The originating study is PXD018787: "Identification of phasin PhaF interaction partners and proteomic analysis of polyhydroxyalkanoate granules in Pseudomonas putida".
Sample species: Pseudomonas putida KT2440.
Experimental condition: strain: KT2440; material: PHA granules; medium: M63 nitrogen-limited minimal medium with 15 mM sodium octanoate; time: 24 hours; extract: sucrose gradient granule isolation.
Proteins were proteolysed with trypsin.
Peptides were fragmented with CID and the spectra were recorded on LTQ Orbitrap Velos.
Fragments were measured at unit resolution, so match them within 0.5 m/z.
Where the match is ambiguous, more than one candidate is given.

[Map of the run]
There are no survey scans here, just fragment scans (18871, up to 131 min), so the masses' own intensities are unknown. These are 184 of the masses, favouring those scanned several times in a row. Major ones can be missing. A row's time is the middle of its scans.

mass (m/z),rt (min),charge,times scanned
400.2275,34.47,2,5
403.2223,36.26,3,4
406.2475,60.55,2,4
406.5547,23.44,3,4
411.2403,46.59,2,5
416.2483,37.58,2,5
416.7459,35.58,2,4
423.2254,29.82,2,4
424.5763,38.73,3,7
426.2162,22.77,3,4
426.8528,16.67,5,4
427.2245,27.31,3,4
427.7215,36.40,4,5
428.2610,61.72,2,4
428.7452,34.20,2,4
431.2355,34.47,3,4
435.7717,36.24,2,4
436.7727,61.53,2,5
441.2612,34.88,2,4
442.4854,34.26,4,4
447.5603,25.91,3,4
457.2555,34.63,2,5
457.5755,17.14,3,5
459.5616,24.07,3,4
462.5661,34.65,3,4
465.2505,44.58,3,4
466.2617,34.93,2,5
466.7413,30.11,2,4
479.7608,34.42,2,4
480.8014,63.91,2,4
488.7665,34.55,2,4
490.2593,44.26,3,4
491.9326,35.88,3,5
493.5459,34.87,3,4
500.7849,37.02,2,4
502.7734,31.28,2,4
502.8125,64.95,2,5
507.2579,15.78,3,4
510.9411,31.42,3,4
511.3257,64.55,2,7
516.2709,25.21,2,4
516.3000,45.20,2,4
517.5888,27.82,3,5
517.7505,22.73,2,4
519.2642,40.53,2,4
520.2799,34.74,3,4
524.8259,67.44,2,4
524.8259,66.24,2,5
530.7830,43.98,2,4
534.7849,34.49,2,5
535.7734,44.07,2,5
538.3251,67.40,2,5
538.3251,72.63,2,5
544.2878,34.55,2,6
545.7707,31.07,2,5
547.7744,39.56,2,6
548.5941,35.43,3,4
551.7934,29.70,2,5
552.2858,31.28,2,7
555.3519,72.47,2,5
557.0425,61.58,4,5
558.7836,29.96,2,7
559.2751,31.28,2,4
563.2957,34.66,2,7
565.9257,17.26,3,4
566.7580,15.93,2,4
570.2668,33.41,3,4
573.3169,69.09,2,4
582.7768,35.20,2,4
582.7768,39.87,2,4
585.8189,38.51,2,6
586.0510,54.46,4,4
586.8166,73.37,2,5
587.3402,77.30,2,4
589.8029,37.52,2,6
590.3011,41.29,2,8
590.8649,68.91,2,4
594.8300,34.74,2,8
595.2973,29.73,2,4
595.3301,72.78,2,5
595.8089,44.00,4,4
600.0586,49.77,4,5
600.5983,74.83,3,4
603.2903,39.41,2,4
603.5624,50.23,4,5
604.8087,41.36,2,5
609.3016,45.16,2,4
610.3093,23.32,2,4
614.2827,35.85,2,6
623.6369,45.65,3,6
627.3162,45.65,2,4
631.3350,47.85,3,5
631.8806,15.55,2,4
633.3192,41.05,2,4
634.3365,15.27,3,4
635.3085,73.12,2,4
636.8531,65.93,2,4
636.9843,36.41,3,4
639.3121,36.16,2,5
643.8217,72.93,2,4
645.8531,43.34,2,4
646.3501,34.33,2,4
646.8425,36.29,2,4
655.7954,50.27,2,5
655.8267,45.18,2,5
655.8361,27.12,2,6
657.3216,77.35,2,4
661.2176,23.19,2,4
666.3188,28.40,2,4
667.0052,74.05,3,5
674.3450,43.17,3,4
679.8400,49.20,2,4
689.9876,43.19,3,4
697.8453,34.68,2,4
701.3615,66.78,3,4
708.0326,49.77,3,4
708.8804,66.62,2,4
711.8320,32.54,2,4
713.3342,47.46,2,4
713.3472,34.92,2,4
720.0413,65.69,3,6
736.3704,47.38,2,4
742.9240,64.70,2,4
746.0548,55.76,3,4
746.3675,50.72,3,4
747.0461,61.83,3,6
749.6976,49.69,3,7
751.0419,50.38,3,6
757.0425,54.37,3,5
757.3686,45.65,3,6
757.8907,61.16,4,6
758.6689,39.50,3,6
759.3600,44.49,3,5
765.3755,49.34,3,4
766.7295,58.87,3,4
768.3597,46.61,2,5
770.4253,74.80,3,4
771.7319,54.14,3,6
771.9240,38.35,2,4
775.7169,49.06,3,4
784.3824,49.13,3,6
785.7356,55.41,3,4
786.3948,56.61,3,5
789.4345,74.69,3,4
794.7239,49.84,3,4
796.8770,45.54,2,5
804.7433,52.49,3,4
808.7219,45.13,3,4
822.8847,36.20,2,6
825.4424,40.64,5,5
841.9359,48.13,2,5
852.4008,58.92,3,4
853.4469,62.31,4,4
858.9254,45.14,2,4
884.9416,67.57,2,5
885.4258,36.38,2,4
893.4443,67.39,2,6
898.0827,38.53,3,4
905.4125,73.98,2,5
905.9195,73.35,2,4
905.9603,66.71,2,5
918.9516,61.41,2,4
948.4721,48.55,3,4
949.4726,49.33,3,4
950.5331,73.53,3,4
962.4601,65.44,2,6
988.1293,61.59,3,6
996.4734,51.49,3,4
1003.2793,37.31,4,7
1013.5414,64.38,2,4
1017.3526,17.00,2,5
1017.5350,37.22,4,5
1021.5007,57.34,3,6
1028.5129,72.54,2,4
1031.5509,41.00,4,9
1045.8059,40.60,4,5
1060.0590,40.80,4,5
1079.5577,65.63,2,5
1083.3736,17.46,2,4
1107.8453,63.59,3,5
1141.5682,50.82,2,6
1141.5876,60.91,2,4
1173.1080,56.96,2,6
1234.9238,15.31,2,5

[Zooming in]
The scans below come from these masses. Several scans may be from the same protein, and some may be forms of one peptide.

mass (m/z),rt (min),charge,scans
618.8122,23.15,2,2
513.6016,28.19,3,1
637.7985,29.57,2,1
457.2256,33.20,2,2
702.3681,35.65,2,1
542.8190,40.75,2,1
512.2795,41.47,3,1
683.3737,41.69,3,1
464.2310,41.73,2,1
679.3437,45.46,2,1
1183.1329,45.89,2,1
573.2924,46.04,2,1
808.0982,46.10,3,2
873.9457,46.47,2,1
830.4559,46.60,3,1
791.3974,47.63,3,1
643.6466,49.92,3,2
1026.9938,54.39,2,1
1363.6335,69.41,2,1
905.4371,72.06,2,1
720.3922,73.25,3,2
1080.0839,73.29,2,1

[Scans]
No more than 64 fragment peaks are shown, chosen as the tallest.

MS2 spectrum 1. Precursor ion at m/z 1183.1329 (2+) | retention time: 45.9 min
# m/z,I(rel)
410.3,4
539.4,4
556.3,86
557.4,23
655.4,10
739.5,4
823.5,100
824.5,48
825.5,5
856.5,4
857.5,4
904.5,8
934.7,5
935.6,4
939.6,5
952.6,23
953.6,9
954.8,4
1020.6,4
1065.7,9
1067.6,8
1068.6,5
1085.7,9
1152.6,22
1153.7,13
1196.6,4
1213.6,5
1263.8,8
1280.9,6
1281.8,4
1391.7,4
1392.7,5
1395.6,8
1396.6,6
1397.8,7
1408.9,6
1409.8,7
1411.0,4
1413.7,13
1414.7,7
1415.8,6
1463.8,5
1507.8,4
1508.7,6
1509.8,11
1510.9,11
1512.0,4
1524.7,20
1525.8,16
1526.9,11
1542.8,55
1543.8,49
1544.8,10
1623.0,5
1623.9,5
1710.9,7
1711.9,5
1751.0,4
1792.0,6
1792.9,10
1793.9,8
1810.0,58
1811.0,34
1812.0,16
Likeliest peptide: VTQQSAQLTQQSLEPAVPVVNK - confident
Protein: DUF2059 domain-containing protein (PP_1756, Q88M19)
Assigned peaks: 539.4 y5-NH3, 556.3 y5, 557.4 y5 iso1, 655.4 y6, 823.5 y8, 824.5 y8 iso1, 856.5 b8, 934.7 y9-H2O, 939.6 b9-H2O, 952.6 y9, 953.6 y9 iso1, 1065.7 y10, 1067.6 b10-H2O, 1085.7 b10, 1152.6 y11, 1153.7 y11 iso1, 1196.6 b11-NH3, 1213.6 b11, 1263.8 y12-NH3, 1280.9 y12, 1281.8 y12 iso1, 1391.7 y13-NH3, 1408.9 y13, 1413.7 b13, 1414.7 b13 iso1, 1509.8 y14, 1510.9 y14 iso1, 1524.7 b14-H2O, 1525.8 b14-H2O iso1, 1542.8 b14, 1543.8 b14 iso1, 1623.0 y15, 1623.9 y15 iso1, 1710.9 b16, 1711.9 b16 iso1, 1751.0 y16, 1792.0 b17-H2O, 1792.9 b17-NH3, 1793.9 b17-NH3 iso1, 1810.0 b17, 1811.0 b17 iso1

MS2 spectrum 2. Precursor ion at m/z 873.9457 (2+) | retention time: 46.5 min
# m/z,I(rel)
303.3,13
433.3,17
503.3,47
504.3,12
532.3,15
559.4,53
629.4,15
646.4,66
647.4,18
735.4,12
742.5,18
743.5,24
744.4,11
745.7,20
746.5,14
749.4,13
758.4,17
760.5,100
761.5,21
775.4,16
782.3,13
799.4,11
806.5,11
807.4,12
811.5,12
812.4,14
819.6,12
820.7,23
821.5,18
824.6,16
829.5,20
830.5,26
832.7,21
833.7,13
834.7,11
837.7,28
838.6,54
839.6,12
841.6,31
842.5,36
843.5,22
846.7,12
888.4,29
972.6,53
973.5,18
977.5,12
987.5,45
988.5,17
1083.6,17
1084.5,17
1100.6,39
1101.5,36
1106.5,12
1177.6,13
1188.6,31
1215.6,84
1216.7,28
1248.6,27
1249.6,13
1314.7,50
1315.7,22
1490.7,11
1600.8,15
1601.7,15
Likeliest peptide: GM(ox)EVVDQIVNSPTTIK - confident
Protein: Peptidyl-prolyl cis-trans isomerase (ppiA, Q88EC5)
Assigned peaks: 433.3 b4, 532.3 b5, 559.4 y5, 646.4 y6, 758.4 b7-NH3, 760.5 y7, 761.5 y7 iso1, 775.4 b7, 842.5 y8-NH3, 843.5 y8-NH3 iso1, 888.4 b8, 972.6 y9, 973.5 y9 iso1, 987.5 b9, 988.5 b9 iso1, 1083.6 b10-H2O, 1100.6 y10, 1188.6 b11, 1215.6 y11, 1216.7 y11 iso1, 1314.7 y12, 1315.7 y12 iso1, 1600.8 b15, 1601.7 b15 iso1

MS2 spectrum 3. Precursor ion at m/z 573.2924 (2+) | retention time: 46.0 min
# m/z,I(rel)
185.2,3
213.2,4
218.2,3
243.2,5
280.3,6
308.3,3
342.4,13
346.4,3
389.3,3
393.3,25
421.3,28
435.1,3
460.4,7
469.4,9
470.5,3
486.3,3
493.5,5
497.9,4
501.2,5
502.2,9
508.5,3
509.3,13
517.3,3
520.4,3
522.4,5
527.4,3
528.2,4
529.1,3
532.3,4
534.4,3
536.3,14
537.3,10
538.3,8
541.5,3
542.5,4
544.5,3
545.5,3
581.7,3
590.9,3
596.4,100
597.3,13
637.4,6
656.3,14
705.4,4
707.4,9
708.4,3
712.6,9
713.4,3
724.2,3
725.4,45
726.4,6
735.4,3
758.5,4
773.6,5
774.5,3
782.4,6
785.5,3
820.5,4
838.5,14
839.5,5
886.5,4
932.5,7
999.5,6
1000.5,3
Likeliest peptide: (pyro)-QPVLESYQAK - confident
Protein: DUF2059 domain-containing protein (PP_1756, Q88M19)
Assigned peaks: 218.2 y2, 280.3 a3, 308.3 b3, 346.4 y3, 393.3 a4, 421.3 b4, 469.4 y8²⁺, 509.3 y4, 532.3 b5-H2O, 596.4 y5, 597.3 y5 iso1, 637.4 b6, 707.4 y6-H2O, 725.4 y6, 726.4 y6 iso1, 782.4 b7-H2O, 820.5 y7-H2O, 838.5 y7, 839.5 y7 iso1, 999.5 b9, 1000.5 b9 iso1

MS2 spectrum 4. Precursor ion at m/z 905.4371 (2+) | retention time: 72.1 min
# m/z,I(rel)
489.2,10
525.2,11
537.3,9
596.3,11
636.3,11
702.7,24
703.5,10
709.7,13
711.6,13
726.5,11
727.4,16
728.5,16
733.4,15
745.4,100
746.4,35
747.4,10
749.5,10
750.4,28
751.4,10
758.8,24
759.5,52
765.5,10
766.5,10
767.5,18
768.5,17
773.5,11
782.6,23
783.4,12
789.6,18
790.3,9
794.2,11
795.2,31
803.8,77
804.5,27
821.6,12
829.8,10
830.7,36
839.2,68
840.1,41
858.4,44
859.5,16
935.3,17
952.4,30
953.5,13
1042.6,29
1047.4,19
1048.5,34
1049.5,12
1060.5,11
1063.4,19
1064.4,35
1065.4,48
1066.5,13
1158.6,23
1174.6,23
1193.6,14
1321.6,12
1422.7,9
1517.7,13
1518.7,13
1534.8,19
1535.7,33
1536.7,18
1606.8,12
Likeliest peptide: no peptide assigned

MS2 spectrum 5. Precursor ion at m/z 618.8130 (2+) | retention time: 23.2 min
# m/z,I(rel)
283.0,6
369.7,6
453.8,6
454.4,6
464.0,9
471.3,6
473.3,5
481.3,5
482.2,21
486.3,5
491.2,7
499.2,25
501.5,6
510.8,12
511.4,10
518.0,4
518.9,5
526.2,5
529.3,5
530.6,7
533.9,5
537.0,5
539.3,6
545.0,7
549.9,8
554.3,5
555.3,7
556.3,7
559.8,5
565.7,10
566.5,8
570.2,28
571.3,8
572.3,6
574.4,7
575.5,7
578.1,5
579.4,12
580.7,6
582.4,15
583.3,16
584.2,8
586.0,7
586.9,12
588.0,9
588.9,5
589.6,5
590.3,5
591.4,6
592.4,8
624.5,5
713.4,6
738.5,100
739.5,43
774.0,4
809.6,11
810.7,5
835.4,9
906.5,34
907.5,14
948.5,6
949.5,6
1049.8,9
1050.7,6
Likeliest peptide: TDNPAPAPAPSAK - confident
Protein: Lipoprotein (PP_0512, Q88QI1)
Assigned peaks: 453.8 y10²⁺, 471.3 a5, 473.3 y5, 481.3 b5-H2O, 482.2 b5-NH3, 499.2 b5, 510.8 y11²⁺, 570.2 y6, 571.3 y6 iso1, 738.5 y8, 739.5 y8 iso1, 809.6 y9, 810.7 y9 iso1, 835.4 b9, 906.5 y10, 907.5 y10 iso1

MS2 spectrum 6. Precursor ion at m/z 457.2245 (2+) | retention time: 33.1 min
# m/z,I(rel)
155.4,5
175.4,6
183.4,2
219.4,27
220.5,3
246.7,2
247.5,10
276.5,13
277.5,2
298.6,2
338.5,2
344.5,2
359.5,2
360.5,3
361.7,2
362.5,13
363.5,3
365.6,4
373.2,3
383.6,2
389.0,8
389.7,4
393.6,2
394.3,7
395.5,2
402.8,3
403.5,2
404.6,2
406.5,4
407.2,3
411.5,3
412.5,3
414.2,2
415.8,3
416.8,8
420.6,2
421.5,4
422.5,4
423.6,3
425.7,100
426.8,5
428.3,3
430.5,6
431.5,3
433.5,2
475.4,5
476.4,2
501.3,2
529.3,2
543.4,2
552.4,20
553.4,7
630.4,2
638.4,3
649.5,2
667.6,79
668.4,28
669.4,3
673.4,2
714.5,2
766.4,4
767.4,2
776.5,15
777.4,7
Likeliest peptide: M(ox)VDLYTR - confident
Protein: DUF2059 domain-containing protein (PP_1756, Q88M19)
Assigned peaks: 175.4 y1, 219.4 a2, 247.5 b2, 276.5 y2, 362.5 b3, 363.5 b3 iso1, 421.5 y3-H2O, 475.4 b4, 476.4 b4 iso1, 552.4 y4, 553.4 y4 iso1, 638.4 b5, 667.6 y5, 668.4 y5 iso1

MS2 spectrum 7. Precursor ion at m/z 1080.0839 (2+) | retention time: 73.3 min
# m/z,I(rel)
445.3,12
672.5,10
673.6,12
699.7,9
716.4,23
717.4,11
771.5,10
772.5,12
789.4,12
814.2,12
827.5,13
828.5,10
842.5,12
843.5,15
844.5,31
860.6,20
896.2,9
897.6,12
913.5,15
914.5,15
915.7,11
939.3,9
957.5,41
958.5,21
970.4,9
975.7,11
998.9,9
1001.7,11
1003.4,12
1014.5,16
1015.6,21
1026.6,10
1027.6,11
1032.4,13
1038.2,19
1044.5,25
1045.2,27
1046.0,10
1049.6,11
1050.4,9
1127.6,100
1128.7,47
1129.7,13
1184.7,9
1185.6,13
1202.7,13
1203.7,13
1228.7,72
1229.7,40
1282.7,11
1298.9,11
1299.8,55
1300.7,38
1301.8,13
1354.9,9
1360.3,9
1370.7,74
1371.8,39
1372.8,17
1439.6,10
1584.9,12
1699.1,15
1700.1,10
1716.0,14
Likeliest peptide: TFVINDVAATGILQEAANLAK - confident
Protein: Uncharacterized protein (PP_1135, Q88NS0)
Assigned peaks: 445.3 y4, 716.4 y7, 717.4 y7 iso1, 789.4 b7, 827.5 y8-NH3, 842.5 b8-H2O, 843.5 b8-NH3, 844.5 y8, 860.6 b8, 913.5 b9-H2O, 914.5 b9-NH3, 915.7 b9-NH3 iso1, 957.5 y9, 958.5 y9 iso1, 1014.5 b10-H2O, 1015.6 b10-NH3, 1032.4 b10, 1127.6 y11, 1128.7 y11 iso1, 1184.7 b12-H2O, 1185.6 b12-NH3, 1202.7 b12, 1203.7 b12 iso1, 1228.7 y12, 1229.7 y12 iso1, 1282.7 y13-NH3, 1299.8 y13, 1300.7 y13 iso1, 1370.7 y14, 1371.8 y14 iso1, 1584.9 y16

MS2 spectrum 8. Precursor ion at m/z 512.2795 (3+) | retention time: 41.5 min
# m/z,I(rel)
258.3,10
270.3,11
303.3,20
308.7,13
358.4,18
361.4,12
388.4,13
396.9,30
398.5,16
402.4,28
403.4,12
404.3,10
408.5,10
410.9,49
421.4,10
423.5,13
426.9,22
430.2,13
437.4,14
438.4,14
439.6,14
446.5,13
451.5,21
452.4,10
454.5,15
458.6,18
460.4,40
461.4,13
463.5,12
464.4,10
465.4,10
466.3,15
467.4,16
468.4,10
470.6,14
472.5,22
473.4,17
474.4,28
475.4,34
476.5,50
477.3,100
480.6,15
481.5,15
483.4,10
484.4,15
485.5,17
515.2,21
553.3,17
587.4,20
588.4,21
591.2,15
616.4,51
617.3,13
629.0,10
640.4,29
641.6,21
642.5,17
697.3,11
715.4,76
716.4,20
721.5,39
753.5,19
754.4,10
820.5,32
Likeliest peptide: SLHLGNVVVTPDQR - probable
Protein: Toluene tolerance protein (PP_4937, Q88D90)
Assigned peaks: 303.3 y2, 361.4 b7²⁺, 410.9 b8²⁺, 460.4 b9²⁺, 515.2 y4, 616.4 y5, 617.3 y5 iso1, 715.4 y6, 716.4 y6 iso1, 721.5 b7, 820.5 b8

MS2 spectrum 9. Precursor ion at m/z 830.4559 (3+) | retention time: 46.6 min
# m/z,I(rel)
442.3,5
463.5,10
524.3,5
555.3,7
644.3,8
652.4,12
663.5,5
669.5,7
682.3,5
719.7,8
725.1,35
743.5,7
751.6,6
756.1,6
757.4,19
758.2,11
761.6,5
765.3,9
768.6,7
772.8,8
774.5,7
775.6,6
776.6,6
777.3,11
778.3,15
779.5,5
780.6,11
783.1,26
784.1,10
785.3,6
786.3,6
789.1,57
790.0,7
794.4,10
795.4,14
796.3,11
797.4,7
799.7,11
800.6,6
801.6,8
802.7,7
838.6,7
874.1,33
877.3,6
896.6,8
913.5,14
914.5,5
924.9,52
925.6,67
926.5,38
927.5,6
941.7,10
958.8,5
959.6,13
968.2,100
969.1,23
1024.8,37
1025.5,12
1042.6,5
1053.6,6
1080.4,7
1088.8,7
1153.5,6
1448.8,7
Likeliest peptide: LAEQLSTAVKPLANQPAIAEEAPK - confident
Protein: ABC-type transport auxiliary lipoprotein component domain-containing protein (PP_4911, Q88DB6)
Assigned peaks: 442.3 b4, 463.5 y9²⁺, 644.3 y6, 725.1 y14²⁺, 743.5 b7, 757.4 y7, 758.2 y7 iso1, 783.1 b15²⁺, 789.1 y15²⁺, 838.6 y16²⁺, 874.1 y17²⁺, 913.5 b9, 914.5 b9 iso1, 924.9 y18²⁺, 925.6 y9, 926.5 y9 iso1, 968.2 y19²⁺, 1024.8 y20²⁺, 1053.6 y10, 1448.8 y14

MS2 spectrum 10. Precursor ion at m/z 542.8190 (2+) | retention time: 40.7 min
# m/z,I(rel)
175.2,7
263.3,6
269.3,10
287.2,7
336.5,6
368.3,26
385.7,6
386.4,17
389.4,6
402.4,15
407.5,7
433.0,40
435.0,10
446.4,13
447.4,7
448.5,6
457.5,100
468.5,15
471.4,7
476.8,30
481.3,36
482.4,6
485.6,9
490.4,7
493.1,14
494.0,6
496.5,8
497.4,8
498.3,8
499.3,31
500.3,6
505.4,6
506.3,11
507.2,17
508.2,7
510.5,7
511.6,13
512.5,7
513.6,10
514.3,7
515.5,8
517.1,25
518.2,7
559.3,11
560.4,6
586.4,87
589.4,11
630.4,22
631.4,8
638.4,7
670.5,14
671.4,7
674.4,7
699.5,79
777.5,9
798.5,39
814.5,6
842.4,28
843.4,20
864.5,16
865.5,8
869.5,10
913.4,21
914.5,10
Likeliest peptide: GGTAVIPGLATK - confident
Protein: Dipeptide ABC transporter-periplasmic binding protein (dppA-III, Q88PG5)
Assigned peaks: 287.2 b4, 368.3 b5-H2O, 386.4 b5, 476.8 y10-H2O²⁺, 481.3 b6-H2O, 482.4 b6-H2O iso1, 499.3 b6, 500.3 b6 iso1, 586.4 y6, 699.5 y7, 798.5 y8, 869.5 y9

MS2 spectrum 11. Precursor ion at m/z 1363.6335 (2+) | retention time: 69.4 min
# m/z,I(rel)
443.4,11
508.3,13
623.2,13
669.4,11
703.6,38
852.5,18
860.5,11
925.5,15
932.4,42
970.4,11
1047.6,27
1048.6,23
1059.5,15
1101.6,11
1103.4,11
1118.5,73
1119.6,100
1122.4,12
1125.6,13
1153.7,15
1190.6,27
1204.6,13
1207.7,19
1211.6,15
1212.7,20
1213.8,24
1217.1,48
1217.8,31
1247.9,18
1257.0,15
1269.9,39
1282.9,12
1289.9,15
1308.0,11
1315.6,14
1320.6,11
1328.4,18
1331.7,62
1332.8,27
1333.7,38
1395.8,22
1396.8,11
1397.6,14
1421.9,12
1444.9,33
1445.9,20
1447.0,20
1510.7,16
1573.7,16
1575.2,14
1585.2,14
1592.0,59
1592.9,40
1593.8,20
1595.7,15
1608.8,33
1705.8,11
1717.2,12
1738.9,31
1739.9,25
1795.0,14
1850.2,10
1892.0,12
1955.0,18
Likeliest peptide: TSNPNSATSQFFINVADNDFLNPGR - confident
Protein: Peptidyl-prolyl cis-trans isomerase (ppiA, Q88EC5)
Assigned peaks: 443.4 y4, 703.6 y6, 860.5 b9, 932.4 y8, 970.4 b10-H2O, 1047.6 y9, 1101.6 y10-NH3, 1118.5 y10, 1212.7 y22²⁺, 1217.8 y11, 1269.9 y23²⁺, 1282.9 b12, 1331.7 y12, 1332.8 y12 iso1, 1395.8 b13, 1396.8 b13 iso1, 1444.9 y13, 1445.9 y13 iso1, 1592.0 y14, 1592.9 y14 iso1, 1608.8 b15, 1738.9 y15, 1739.9 y15 iso1, 1795.0 b17, 1892.0 b18-NH3

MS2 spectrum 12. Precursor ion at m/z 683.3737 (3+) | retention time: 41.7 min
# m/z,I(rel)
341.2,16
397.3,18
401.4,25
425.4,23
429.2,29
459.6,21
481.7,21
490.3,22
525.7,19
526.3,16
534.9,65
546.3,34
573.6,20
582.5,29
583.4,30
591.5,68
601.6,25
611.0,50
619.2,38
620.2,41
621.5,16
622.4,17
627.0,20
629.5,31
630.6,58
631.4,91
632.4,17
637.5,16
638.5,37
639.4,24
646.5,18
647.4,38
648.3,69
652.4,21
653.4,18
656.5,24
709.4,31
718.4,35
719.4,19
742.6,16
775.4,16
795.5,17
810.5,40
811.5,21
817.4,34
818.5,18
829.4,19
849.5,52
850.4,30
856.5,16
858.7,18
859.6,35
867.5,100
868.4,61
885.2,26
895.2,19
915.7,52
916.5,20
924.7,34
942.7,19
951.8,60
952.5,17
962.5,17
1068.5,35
Likeliest peptide: TVINSDKAPAAIGTYSQAIK - probable
Protein: Aminoacrylate/iminopropionate hydrolase/deaminase (ridA, Q88C80)
Assigned peaks: 490.3 b10-H2O²⁺, 534.9 b11²⁺, 546.3 y5, 591.5 b12²⁺, 620.2 b13²⁺, 709.4 y6, 795.5 b16²⁺, 810.5 y7, 811.5 y7 iso1, 829.4 b8, 859.6 b17²⁺, 867.5 y8, 868.4 y8 iso1, 895.2 b18²⁺, 924.7 y18²⁺, 951.8 b19²⁺, 962.5 y9-H2O, 1068.5 b11

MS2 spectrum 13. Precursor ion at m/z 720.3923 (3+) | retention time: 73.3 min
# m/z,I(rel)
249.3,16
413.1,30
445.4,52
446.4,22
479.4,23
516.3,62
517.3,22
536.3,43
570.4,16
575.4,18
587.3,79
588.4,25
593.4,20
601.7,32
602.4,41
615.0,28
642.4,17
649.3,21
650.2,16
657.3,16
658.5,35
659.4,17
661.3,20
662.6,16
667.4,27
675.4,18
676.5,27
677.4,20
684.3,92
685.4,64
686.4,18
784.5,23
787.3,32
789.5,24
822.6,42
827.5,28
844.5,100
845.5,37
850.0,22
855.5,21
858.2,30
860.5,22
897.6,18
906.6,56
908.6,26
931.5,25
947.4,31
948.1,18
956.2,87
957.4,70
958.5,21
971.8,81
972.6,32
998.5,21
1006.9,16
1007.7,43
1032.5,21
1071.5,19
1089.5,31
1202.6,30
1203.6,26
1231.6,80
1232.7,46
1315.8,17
The same neutral mass as scan 7, at another charge and at about the same time. Recurring here: scan 7's b7, b8, b10, b12, y4 and y8.
Likeliest peptide: TFVINDVAATGILQEAANLAK - confident
Protein: Uncharacterized protein (PP_1135, Q88NS0)
Assigned peaks: 445.4 y4, 446.4 y4 iso1, 479.4 y9²⁺, 516.3 y5, 517.3 y5 iso1, 536.3 y10²⁺ or b11-H2O²⁺, 575.4 b5, 587.3 y6, 588.4 y6 iso1, 601.7 b12²⁺, 615.0 y12²⁺, 658.5 b13²⁺, 787.3 b15²⁺, 789.5 b7, 822.6 b16²⁺, 827.5 y8-NH3, 844.5 y8, 845.5 y8 iso1, 850.0 y17²⁺, 858.2 b17²⁺, 860.5 b8, 897.6 y18-H2O²⁺, 906.6 y18²⁺, 931.5 b9, 956.2 y19²⁺, 971.8 b19²⁺, 1032.5 b10, 1071.5 b11-H2O, 1089.5 b11, 1202.6 b12, 1203.6 b12 iso1, 1315.8 b13

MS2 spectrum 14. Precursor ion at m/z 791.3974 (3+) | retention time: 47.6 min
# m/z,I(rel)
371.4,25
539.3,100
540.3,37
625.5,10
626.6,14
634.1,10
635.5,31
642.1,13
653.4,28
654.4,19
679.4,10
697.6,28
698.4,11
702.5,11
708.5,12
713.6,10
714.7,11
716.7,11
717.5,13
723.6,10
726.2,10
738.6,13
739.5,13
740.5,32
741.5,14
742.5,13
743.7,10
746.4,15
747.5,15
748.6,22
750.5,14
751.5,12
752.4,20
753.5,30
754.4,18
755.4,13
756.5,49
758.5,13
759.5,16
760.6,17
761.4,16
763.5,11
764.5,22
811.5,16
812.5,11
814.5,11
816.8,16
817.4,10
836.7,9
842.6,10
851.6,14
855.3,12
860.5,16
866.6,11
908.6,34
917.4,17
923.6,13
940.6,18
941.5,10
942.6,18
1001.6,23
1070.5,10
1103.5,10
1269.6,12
Likeliest peptide: VVDNTLQTAQQAYEASNPAPVR - confident
Protein: Cell division protein FtsZ (ftsZ, Q59692)
Assigned peaks: 539.3 y5, 540.3 y5 iso1, 626.6 b12-H2O²⁺, 635.5 b12²⁺, 653.4 y6, 740.5 y7, 741.5 y7 iso1, 752.4 b7-H2O, 753.5 b7-NH3, 754.4 b7-NH3 iso1, 811.5 y8, 851.6 b16-H2O²⁺, 860.5 b16²⁺, 908.6 b17-H2O²⁺, 917.4 b17²⁺, 923.6 y9-NH3, 940.6 y9, 941.5 y9 iso1, 942.6 b9, 1001.6 b19²⁺, 1070.5 b10, 1103.5 y10

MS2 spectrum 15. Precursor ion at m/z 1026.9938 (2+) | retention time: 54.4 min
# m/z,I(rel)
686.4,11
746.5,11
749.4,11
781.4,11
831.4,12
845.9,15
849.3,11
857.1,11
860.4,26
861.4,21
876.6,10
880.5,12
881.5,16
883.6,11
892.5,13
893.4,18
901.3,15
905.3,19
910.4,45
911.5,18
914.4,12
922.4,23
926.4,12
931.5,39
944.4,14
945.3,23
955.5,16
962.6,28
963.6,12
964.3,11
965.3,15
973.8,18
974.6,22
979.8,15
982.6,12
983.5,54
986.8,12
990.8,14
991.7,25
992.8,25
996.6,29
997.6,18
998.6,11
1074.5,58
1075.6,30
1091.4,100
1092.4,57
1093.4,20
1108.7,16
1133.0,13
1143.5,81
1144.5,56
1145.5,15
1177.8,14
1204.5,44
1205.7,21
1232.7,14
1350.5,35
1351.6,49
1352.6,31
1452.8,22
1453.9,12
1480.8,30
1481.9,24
Likeliest peptide: SSIEGVEFIC(cam)ANTDAQALK - confident
Protein: Cell division protein FtsZ (ftsZ, Q59692)
Assigned peaks: 746.5 y7, 831.4 b8-H2O, 849.3 b8, 860.4 y8, 883.6 y16²⁺, 914.4 y9-NH3, 931.5 y9, 944.4 b9-H2O, 962.6 b9, 963.6 b9 iso1, 983.5 y18²⁺, 1074.5 y10-NH3, 1075.6 y10-NH3 iso1, 1091.4 y10, 1092.4 y10 iso1, 1204.5 y11, 1205.7 y11 iso1, 1351.6 y12, 1352.6 y12 iso1, 1480.8 y13, 1481.9 y13 iso1

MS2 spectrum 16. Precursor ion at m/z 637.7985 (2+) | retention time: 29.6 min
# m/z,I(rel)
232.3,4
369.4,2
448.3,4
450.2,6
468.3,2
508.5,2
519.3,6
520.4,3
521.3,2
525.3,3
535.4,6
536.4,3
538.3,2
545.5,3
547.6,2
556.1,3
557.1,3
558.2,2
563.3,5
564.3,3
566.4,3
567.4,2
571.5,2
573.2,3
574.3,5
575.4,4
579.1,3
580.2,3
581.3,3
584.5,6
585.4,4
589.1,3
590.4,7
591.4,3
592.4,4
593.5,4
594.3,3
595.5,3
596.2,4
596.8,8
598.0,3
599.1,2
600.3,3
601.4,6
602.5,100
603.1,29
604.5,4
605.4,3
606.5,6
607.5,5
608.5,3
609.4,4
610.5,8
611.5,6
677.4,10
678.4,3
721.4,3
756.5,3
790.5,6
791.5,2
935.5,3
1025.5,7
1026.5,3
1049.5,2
Likeliest peptide: QPDGSLSAATDGR - probable
Protein: ABC-type transport auxiliary lipoprotein component domain-containing protein (PP_4911, Q88DB6)
Assigned peaks: 232.3 y2, 448.3 y4, 519.3 y5, 581.3 b6-NH3, 590.4 y6, 591.4 y6 iso1, 677.4 y7, 678.4 y7 iso1, 756.5 b8, 790.5 y8, 791.5 y8 iso1, 1025.5 b11-H2O, 1049.5 y11

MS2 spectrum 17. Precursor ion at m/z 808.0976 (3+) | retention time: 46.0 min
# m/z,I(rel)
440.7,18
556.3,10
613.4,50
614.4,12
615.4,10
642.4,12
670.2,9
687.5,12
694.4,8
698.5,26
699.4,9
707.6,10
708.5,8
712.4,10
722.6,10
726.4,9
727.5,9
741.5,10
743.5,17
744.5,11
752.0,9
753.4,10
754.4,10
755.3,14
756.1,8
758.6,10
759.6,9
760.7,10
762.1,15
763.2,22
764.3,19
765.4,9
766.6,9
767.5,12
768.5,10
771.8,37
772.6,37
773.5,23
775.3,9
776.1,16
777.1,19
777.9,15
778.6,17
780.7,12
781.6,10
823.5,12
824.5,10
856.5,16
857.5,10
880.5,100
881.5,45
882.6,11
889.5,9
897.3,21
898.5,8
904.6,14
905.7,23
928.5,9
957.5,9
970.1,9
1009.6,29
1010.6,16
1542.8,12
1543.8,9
Likeliest peptide: no confident match

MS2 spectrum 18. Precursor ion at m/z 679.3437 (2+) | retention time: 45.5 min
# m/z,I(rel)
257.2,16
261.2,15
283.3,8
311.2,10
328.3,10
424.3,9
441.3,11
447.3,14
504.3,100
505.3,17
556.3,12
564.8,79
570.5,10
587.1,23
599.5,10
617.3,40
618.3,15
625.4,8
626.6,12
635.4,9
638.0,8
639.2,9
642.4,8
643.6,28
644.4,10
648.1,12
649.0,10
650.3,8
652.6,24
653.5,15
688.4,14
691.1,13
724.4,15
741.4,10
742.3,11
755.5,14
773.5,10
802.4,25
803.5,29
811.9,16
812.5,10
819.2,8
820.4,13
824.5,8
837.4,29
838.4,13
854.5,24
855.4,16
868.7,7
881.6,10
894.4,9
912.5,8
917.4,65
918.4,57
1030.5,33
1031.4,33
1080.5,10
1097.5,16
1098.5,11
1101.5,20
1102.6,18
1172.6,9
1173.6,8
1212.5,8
Likeliest peptide: ANAALDNAIGWNK - confident
Protein: DUF2059 domain-containing protein (PP_1756, Q88M19)
Assigned peaks: 257.2 b3, 261.2 y2, 311.2 b4-NH3, 328.3 b4, 424.3 b5-NH3, 441.3 b5, 447.3 y3, 504.3 y4, 505.3 y4 iso1, 556.3 b6, 617.3 y5, 618.3 y5 iso1, 688.4 y6, 724.4 b8-NH3, 741.4 b8, 802.4 y7, 837.4 b9-NH3, 838.4 b9-NH3 iso1, 854.5 b9, 855.4 b9 iso1, 894.4 b10-NH3, 917.4 y8, 1030.5 y9, 1080.5 b11-NH3, 1097.5 b11, 1098.5 b11 iso1, 1101.5 y10, 1102.6 y10 iso1, 1172.6 y11, 1173.6 y11 iso1

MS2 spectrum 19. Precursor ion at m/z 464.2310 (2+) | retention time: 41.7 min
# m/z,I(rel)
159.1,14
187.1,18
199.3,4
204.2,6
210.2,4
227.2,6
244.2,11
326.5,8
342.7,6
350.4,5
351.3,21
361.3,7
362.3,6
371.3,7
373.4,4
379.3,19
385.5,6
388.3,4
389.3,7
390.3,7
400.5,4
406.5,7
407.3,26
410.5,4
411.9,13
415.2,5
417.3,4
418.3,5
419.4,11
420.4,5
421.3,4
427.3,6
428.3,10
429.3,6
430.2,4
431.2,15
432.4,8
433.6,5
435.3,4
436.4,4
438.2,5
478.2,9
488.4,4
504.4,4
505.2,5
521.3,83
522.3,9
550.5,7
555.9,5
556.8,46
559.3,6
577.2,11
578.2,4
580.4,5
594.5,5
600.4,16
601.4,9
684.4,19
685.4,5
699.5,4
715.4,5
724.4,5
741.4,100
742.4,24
Likeliest peptide: DAGYAVFGK - confident
Protein: Peptidyl-prolyl cis-trans isomerase (ppiA, Q88EC5)
Assigned peaks: 159.1 a2, 187.1 b2, 204.2 y2, 244.2 b3, 351.3 y3, 407.3 b4, 478.2 b5, 504.4 y5-NH3, 521.3 y5, 522.3 y5 iso1, 559.3 b6-H2O, 577.2 b6, 578.2 b6 iso1, 684.4 y6, 685.4 y6 iso1, 741.4 y7, 742.4 y7 iso1

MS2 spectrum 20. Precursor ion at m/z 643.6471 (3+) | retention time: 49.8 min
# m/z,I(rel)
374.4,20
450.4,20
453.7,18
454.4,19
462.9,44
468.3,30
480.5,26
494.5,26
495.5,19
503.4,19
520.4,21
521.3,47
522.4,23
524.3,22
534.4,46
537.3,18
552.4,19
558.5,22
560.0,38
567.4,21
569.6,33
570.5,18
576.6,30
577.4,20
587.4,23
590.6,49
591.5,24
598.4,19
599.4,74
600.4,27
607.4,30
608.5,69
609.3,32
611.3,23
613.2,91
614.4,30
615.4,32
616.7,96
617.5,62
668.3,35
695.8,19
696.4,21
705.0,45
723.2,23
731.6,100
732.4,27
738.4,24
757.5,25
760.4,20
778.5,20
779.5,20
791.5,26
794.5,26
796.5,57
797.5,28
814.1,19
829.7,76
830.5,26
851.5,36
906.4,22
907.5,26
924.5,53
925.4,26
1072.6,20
Likeliest peptide: LGTPVYM(ox)QVQQM(ox)FAQR - confident
Protein: DUF2059 domain-containing protein (PP_1756, Q88M19)
Assigned peaks: 374.4 y3, 453.7 b8²⁺, 462.9 y7²⁺, 468.3 b5, 494.5 b9-H2O²⁺, 521.3 y4, 558.5 b10-H2O²⁺, 567.4 b10²⁺, 576.6 y9²⁺, 668.3 y5, 705.0 b12²⁺, 731.6 y11²⁺, 760.4 b7-H2O, 778.5 b7 or b13²⁺, 796.5 y6, 797.5 y6 iso1, 814.1 b14²⁺, 829.7 y13²⁺, 906.4 b8, 924.5 y7, 925.4 y7 iso1

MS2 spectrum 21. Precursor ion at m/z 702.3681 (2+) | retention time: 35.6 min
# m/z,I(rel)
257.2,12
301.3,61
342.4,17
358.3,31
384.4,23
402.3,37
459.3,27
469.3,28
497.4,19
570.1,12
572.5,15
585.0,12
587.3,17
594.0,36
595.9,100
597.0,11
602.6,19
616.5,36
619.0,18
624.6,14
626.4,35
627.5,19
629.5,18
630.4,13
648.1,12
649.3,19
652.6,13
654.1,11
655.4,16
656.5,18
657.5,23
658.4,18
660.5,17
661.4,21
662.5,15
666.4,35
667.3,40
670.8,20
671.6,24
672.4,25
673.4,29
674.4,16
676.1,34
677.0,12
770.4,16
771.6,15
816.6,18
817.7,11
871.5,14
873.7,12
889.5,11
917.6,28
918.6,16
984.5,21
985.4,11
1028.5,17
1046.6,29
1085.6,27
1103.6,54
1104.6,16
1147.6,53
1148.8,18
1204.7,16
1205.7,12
Likeliest peptide: (cam)-AQTETSITLTPGK - likely
Protein: DUF4399 domain-containing protein (PP_5156, Q88CM4), if the peptide is right
Assigned peaks: 257.2 b2, 301.3 y3, 358.3 b3, 402.3 y4, 459.3 a4 or y9²⁺, 469.3 b4-H2O, 497.4 y5-H2O, 616.5 y6, 770.4 b7-H2O, 816.6 y8, 817.7 y8 iso1, 871.5 b8-H2O, 889.5 b8, 917.6 y9, 918.6 y9 iso1, 984.5 b9-H2O, 985.4 b9-H2O iso1, 1046.6 y10, 1085.6 b10-H2O, 1103.6 b10, 1104.6 b10 iso1, 1147.6 y11, 1148.8 y11 iso1

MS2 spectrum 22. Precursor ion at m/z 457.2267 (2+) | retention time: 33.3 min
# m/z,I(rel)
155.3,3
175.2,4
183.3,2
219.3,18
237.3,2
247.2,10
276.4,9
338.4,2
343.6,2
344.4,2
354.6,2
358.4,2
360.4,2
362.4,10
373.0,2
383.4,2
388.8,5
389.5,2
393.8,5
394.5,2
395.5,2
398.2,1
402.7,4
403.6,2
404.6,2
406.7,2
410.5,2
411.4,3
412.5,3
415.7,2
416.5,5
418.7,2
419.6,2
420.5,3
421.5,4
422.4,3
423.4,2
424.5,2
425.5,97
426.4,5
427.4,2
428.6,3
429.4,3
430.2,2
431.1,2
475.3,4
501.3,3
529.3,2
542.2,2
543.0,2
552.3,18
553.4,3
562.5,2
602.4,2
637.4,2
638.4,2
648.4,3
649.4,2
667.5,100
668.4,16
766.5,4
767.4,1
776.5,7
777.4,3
The same precursor as scan 6 and at about the same time. Shared peaks include that scan's b2, b3, b4, b5, y1, y2, y4 and y5.
Likeliest peptide: M(ox)VDLYTR - probable
Protein: DUF2059 domain-containing protein (PP_1756, Q88M19)
Assigned peaks: 175.2 y1, 219.3 a2, 247.2 b2, 276.4 y2, 362.4 b3, 475.3 b4, 552.3 y4, 553.4 y4 iso1, 638.4 b5, 667.5 y5, 668.4 y5 iso1, 766.5 y6, 767.4 y6 iso1

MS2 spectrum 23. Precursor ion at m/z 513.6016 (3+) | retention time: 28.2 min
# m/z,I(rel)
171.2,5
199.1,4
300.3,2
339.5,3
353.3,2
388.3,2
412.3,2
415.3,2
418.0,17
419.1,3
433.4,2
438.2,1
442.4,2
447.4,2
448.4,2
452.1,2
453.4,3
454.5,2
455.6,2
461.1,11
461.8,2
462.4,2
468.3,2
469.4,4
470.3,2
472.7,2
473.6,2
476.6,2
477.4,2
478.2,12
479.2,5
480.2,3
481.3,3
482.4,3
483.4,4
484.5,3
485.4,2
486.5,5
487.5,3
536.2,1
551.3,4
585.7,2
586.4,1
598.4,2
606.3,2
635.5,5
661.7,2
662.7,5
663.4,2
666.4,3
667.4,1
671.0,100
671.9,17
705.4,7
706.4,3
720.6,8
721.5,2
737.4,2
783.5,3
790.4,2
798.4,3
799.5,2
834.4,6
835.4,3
Likeliest peptide: VVAVHQAPADYPSGK - confident
Protein: PhnB-like domain-containing protein (PP_3629, Q88GT8)
Assigned peaks: 171.2 a2, 199.1 b2, 353.3 b7²⁺, 388.3 y4, 418.0 y8²⁺, 453.4 y9²⁺, 478.2 a5, 551.3 y5, 635.5 y12²⁺, 666.4 y6, 667.4 y6 iso1, 671.0 y13²⁺, 705.4 b7, 706.4 b7 iso1, 720.6 y14²⁺, 834.4 y8, 835.4 y8 iso1

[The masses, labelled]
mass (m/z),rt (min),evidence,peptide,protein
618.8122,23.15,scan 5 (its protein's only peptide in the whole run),TDNPAPAPAPSAK,Lipoprotein (Q88QI1) (rests on one peptide)
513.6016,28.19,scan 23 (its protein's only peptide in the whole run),VVAVHQAPADYPSGK,PhnB-like domain-containing protein (Q88GT8) (rests on one peptide)
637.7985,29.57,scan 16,QPDGSLSAATDGR,ABC-type transport auxiliary lipoprotein component domain-containing protein (Q88DB6)
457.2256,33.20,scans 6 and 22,M(ox)VDLYTR,DUF2059 domain-containing protein (Q88M19)
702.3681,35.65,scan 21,(cam)-AQTETSITLTPGK (uncertain),"DUF4399 domain-containing protein (Q88CM4), if the peptide is right"
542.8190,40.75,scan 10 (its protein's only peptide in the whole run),GGTAVIPGLATK,dppA-III (rests on one peptide)
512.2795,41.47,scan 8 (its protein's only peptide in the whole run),SLHLGNVVVTPDQR,Toluene tolerance protein (Q88D90) (rests on one peptide)
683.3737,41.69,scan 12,TVINSDKAPAAIGTYSQAIK,ridA
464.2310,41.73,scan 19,DAGYAVFGK,ppiA
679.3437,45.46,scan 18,ANAALDNAIGWNK,DUF2059 domain-containing protein (Q88M19)
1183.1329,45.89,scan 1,VTQQSAQLTQQSLEPAVPVVNK,DUF2059 domain-containing protein (Q88M19)
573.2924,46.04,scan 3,(pyro)-QPVLESYQAK,DUF2059 domain-containing protein (Q88M19)
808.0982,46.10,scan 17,unknown,-
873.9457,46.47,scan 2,GM(ox)EVVDQIVNSPTTIK,ppiA
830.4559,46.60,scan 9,LAEQLSTAVKPLANQPAIAEEAPK,ABC-type transport auxiliary lipoprotein component domain-containing protein (Q88DB6)
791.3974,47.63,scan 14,VVDNTLQTAQQAYEASNPAPVR,ftsZ
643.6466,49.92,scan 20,LGTPVYM(ox)QVQQM(ox)FAQR,DUF2059 domain-containing protein (Q88M19)
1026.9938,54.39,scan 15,SSIEGVEFIC(cam)ANTDAQALK,ftsZ
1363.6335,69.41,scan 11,TSNPNSATSQFFINVADNDFLNPGR,ppiA
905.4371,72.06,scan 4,unknown,-
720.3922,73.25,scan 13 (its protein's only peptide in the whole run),TFVINDVAATGILQEAANLAK,Uncharacterized protein (Q88NS0) (rests on one peptide)
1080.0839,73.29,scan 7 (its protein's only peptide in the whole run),TFVINDVAATGILQEAANLAK,Uncharacterized protein (Q88NS0) (rests on one peptide)

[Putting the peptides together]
- Scans 1, 3, 6, 18, 20 and 22: 5 peptides of DUF2059 domain-containing protein (PP_1756, Q88M19). These scans cover residues 43-58, 69-91, 96-102 and 131-152 of its 174 residues.
- Scans 2, 11 and 19: 3 peptides of Peptidyl-prolyl cis-trans isomerase (ppiA, Q88EC5). These scans cover residues 113-146 and 150-165 of its 185 residues.
- Scans 9 and 16: 2 peptides of ABC-type transport auxiliary lipoprotein component domain-containing protein (PP_4911, Q88DB6). These scans cover residues 83-95 and 196-219 of its 251 residues.
- Scans 14 and 15: 2 peptides of Cell division protein FtsZ (ftsZ, Q59692). These scans cover residues 33-51 and 326-347 of its 398 residues.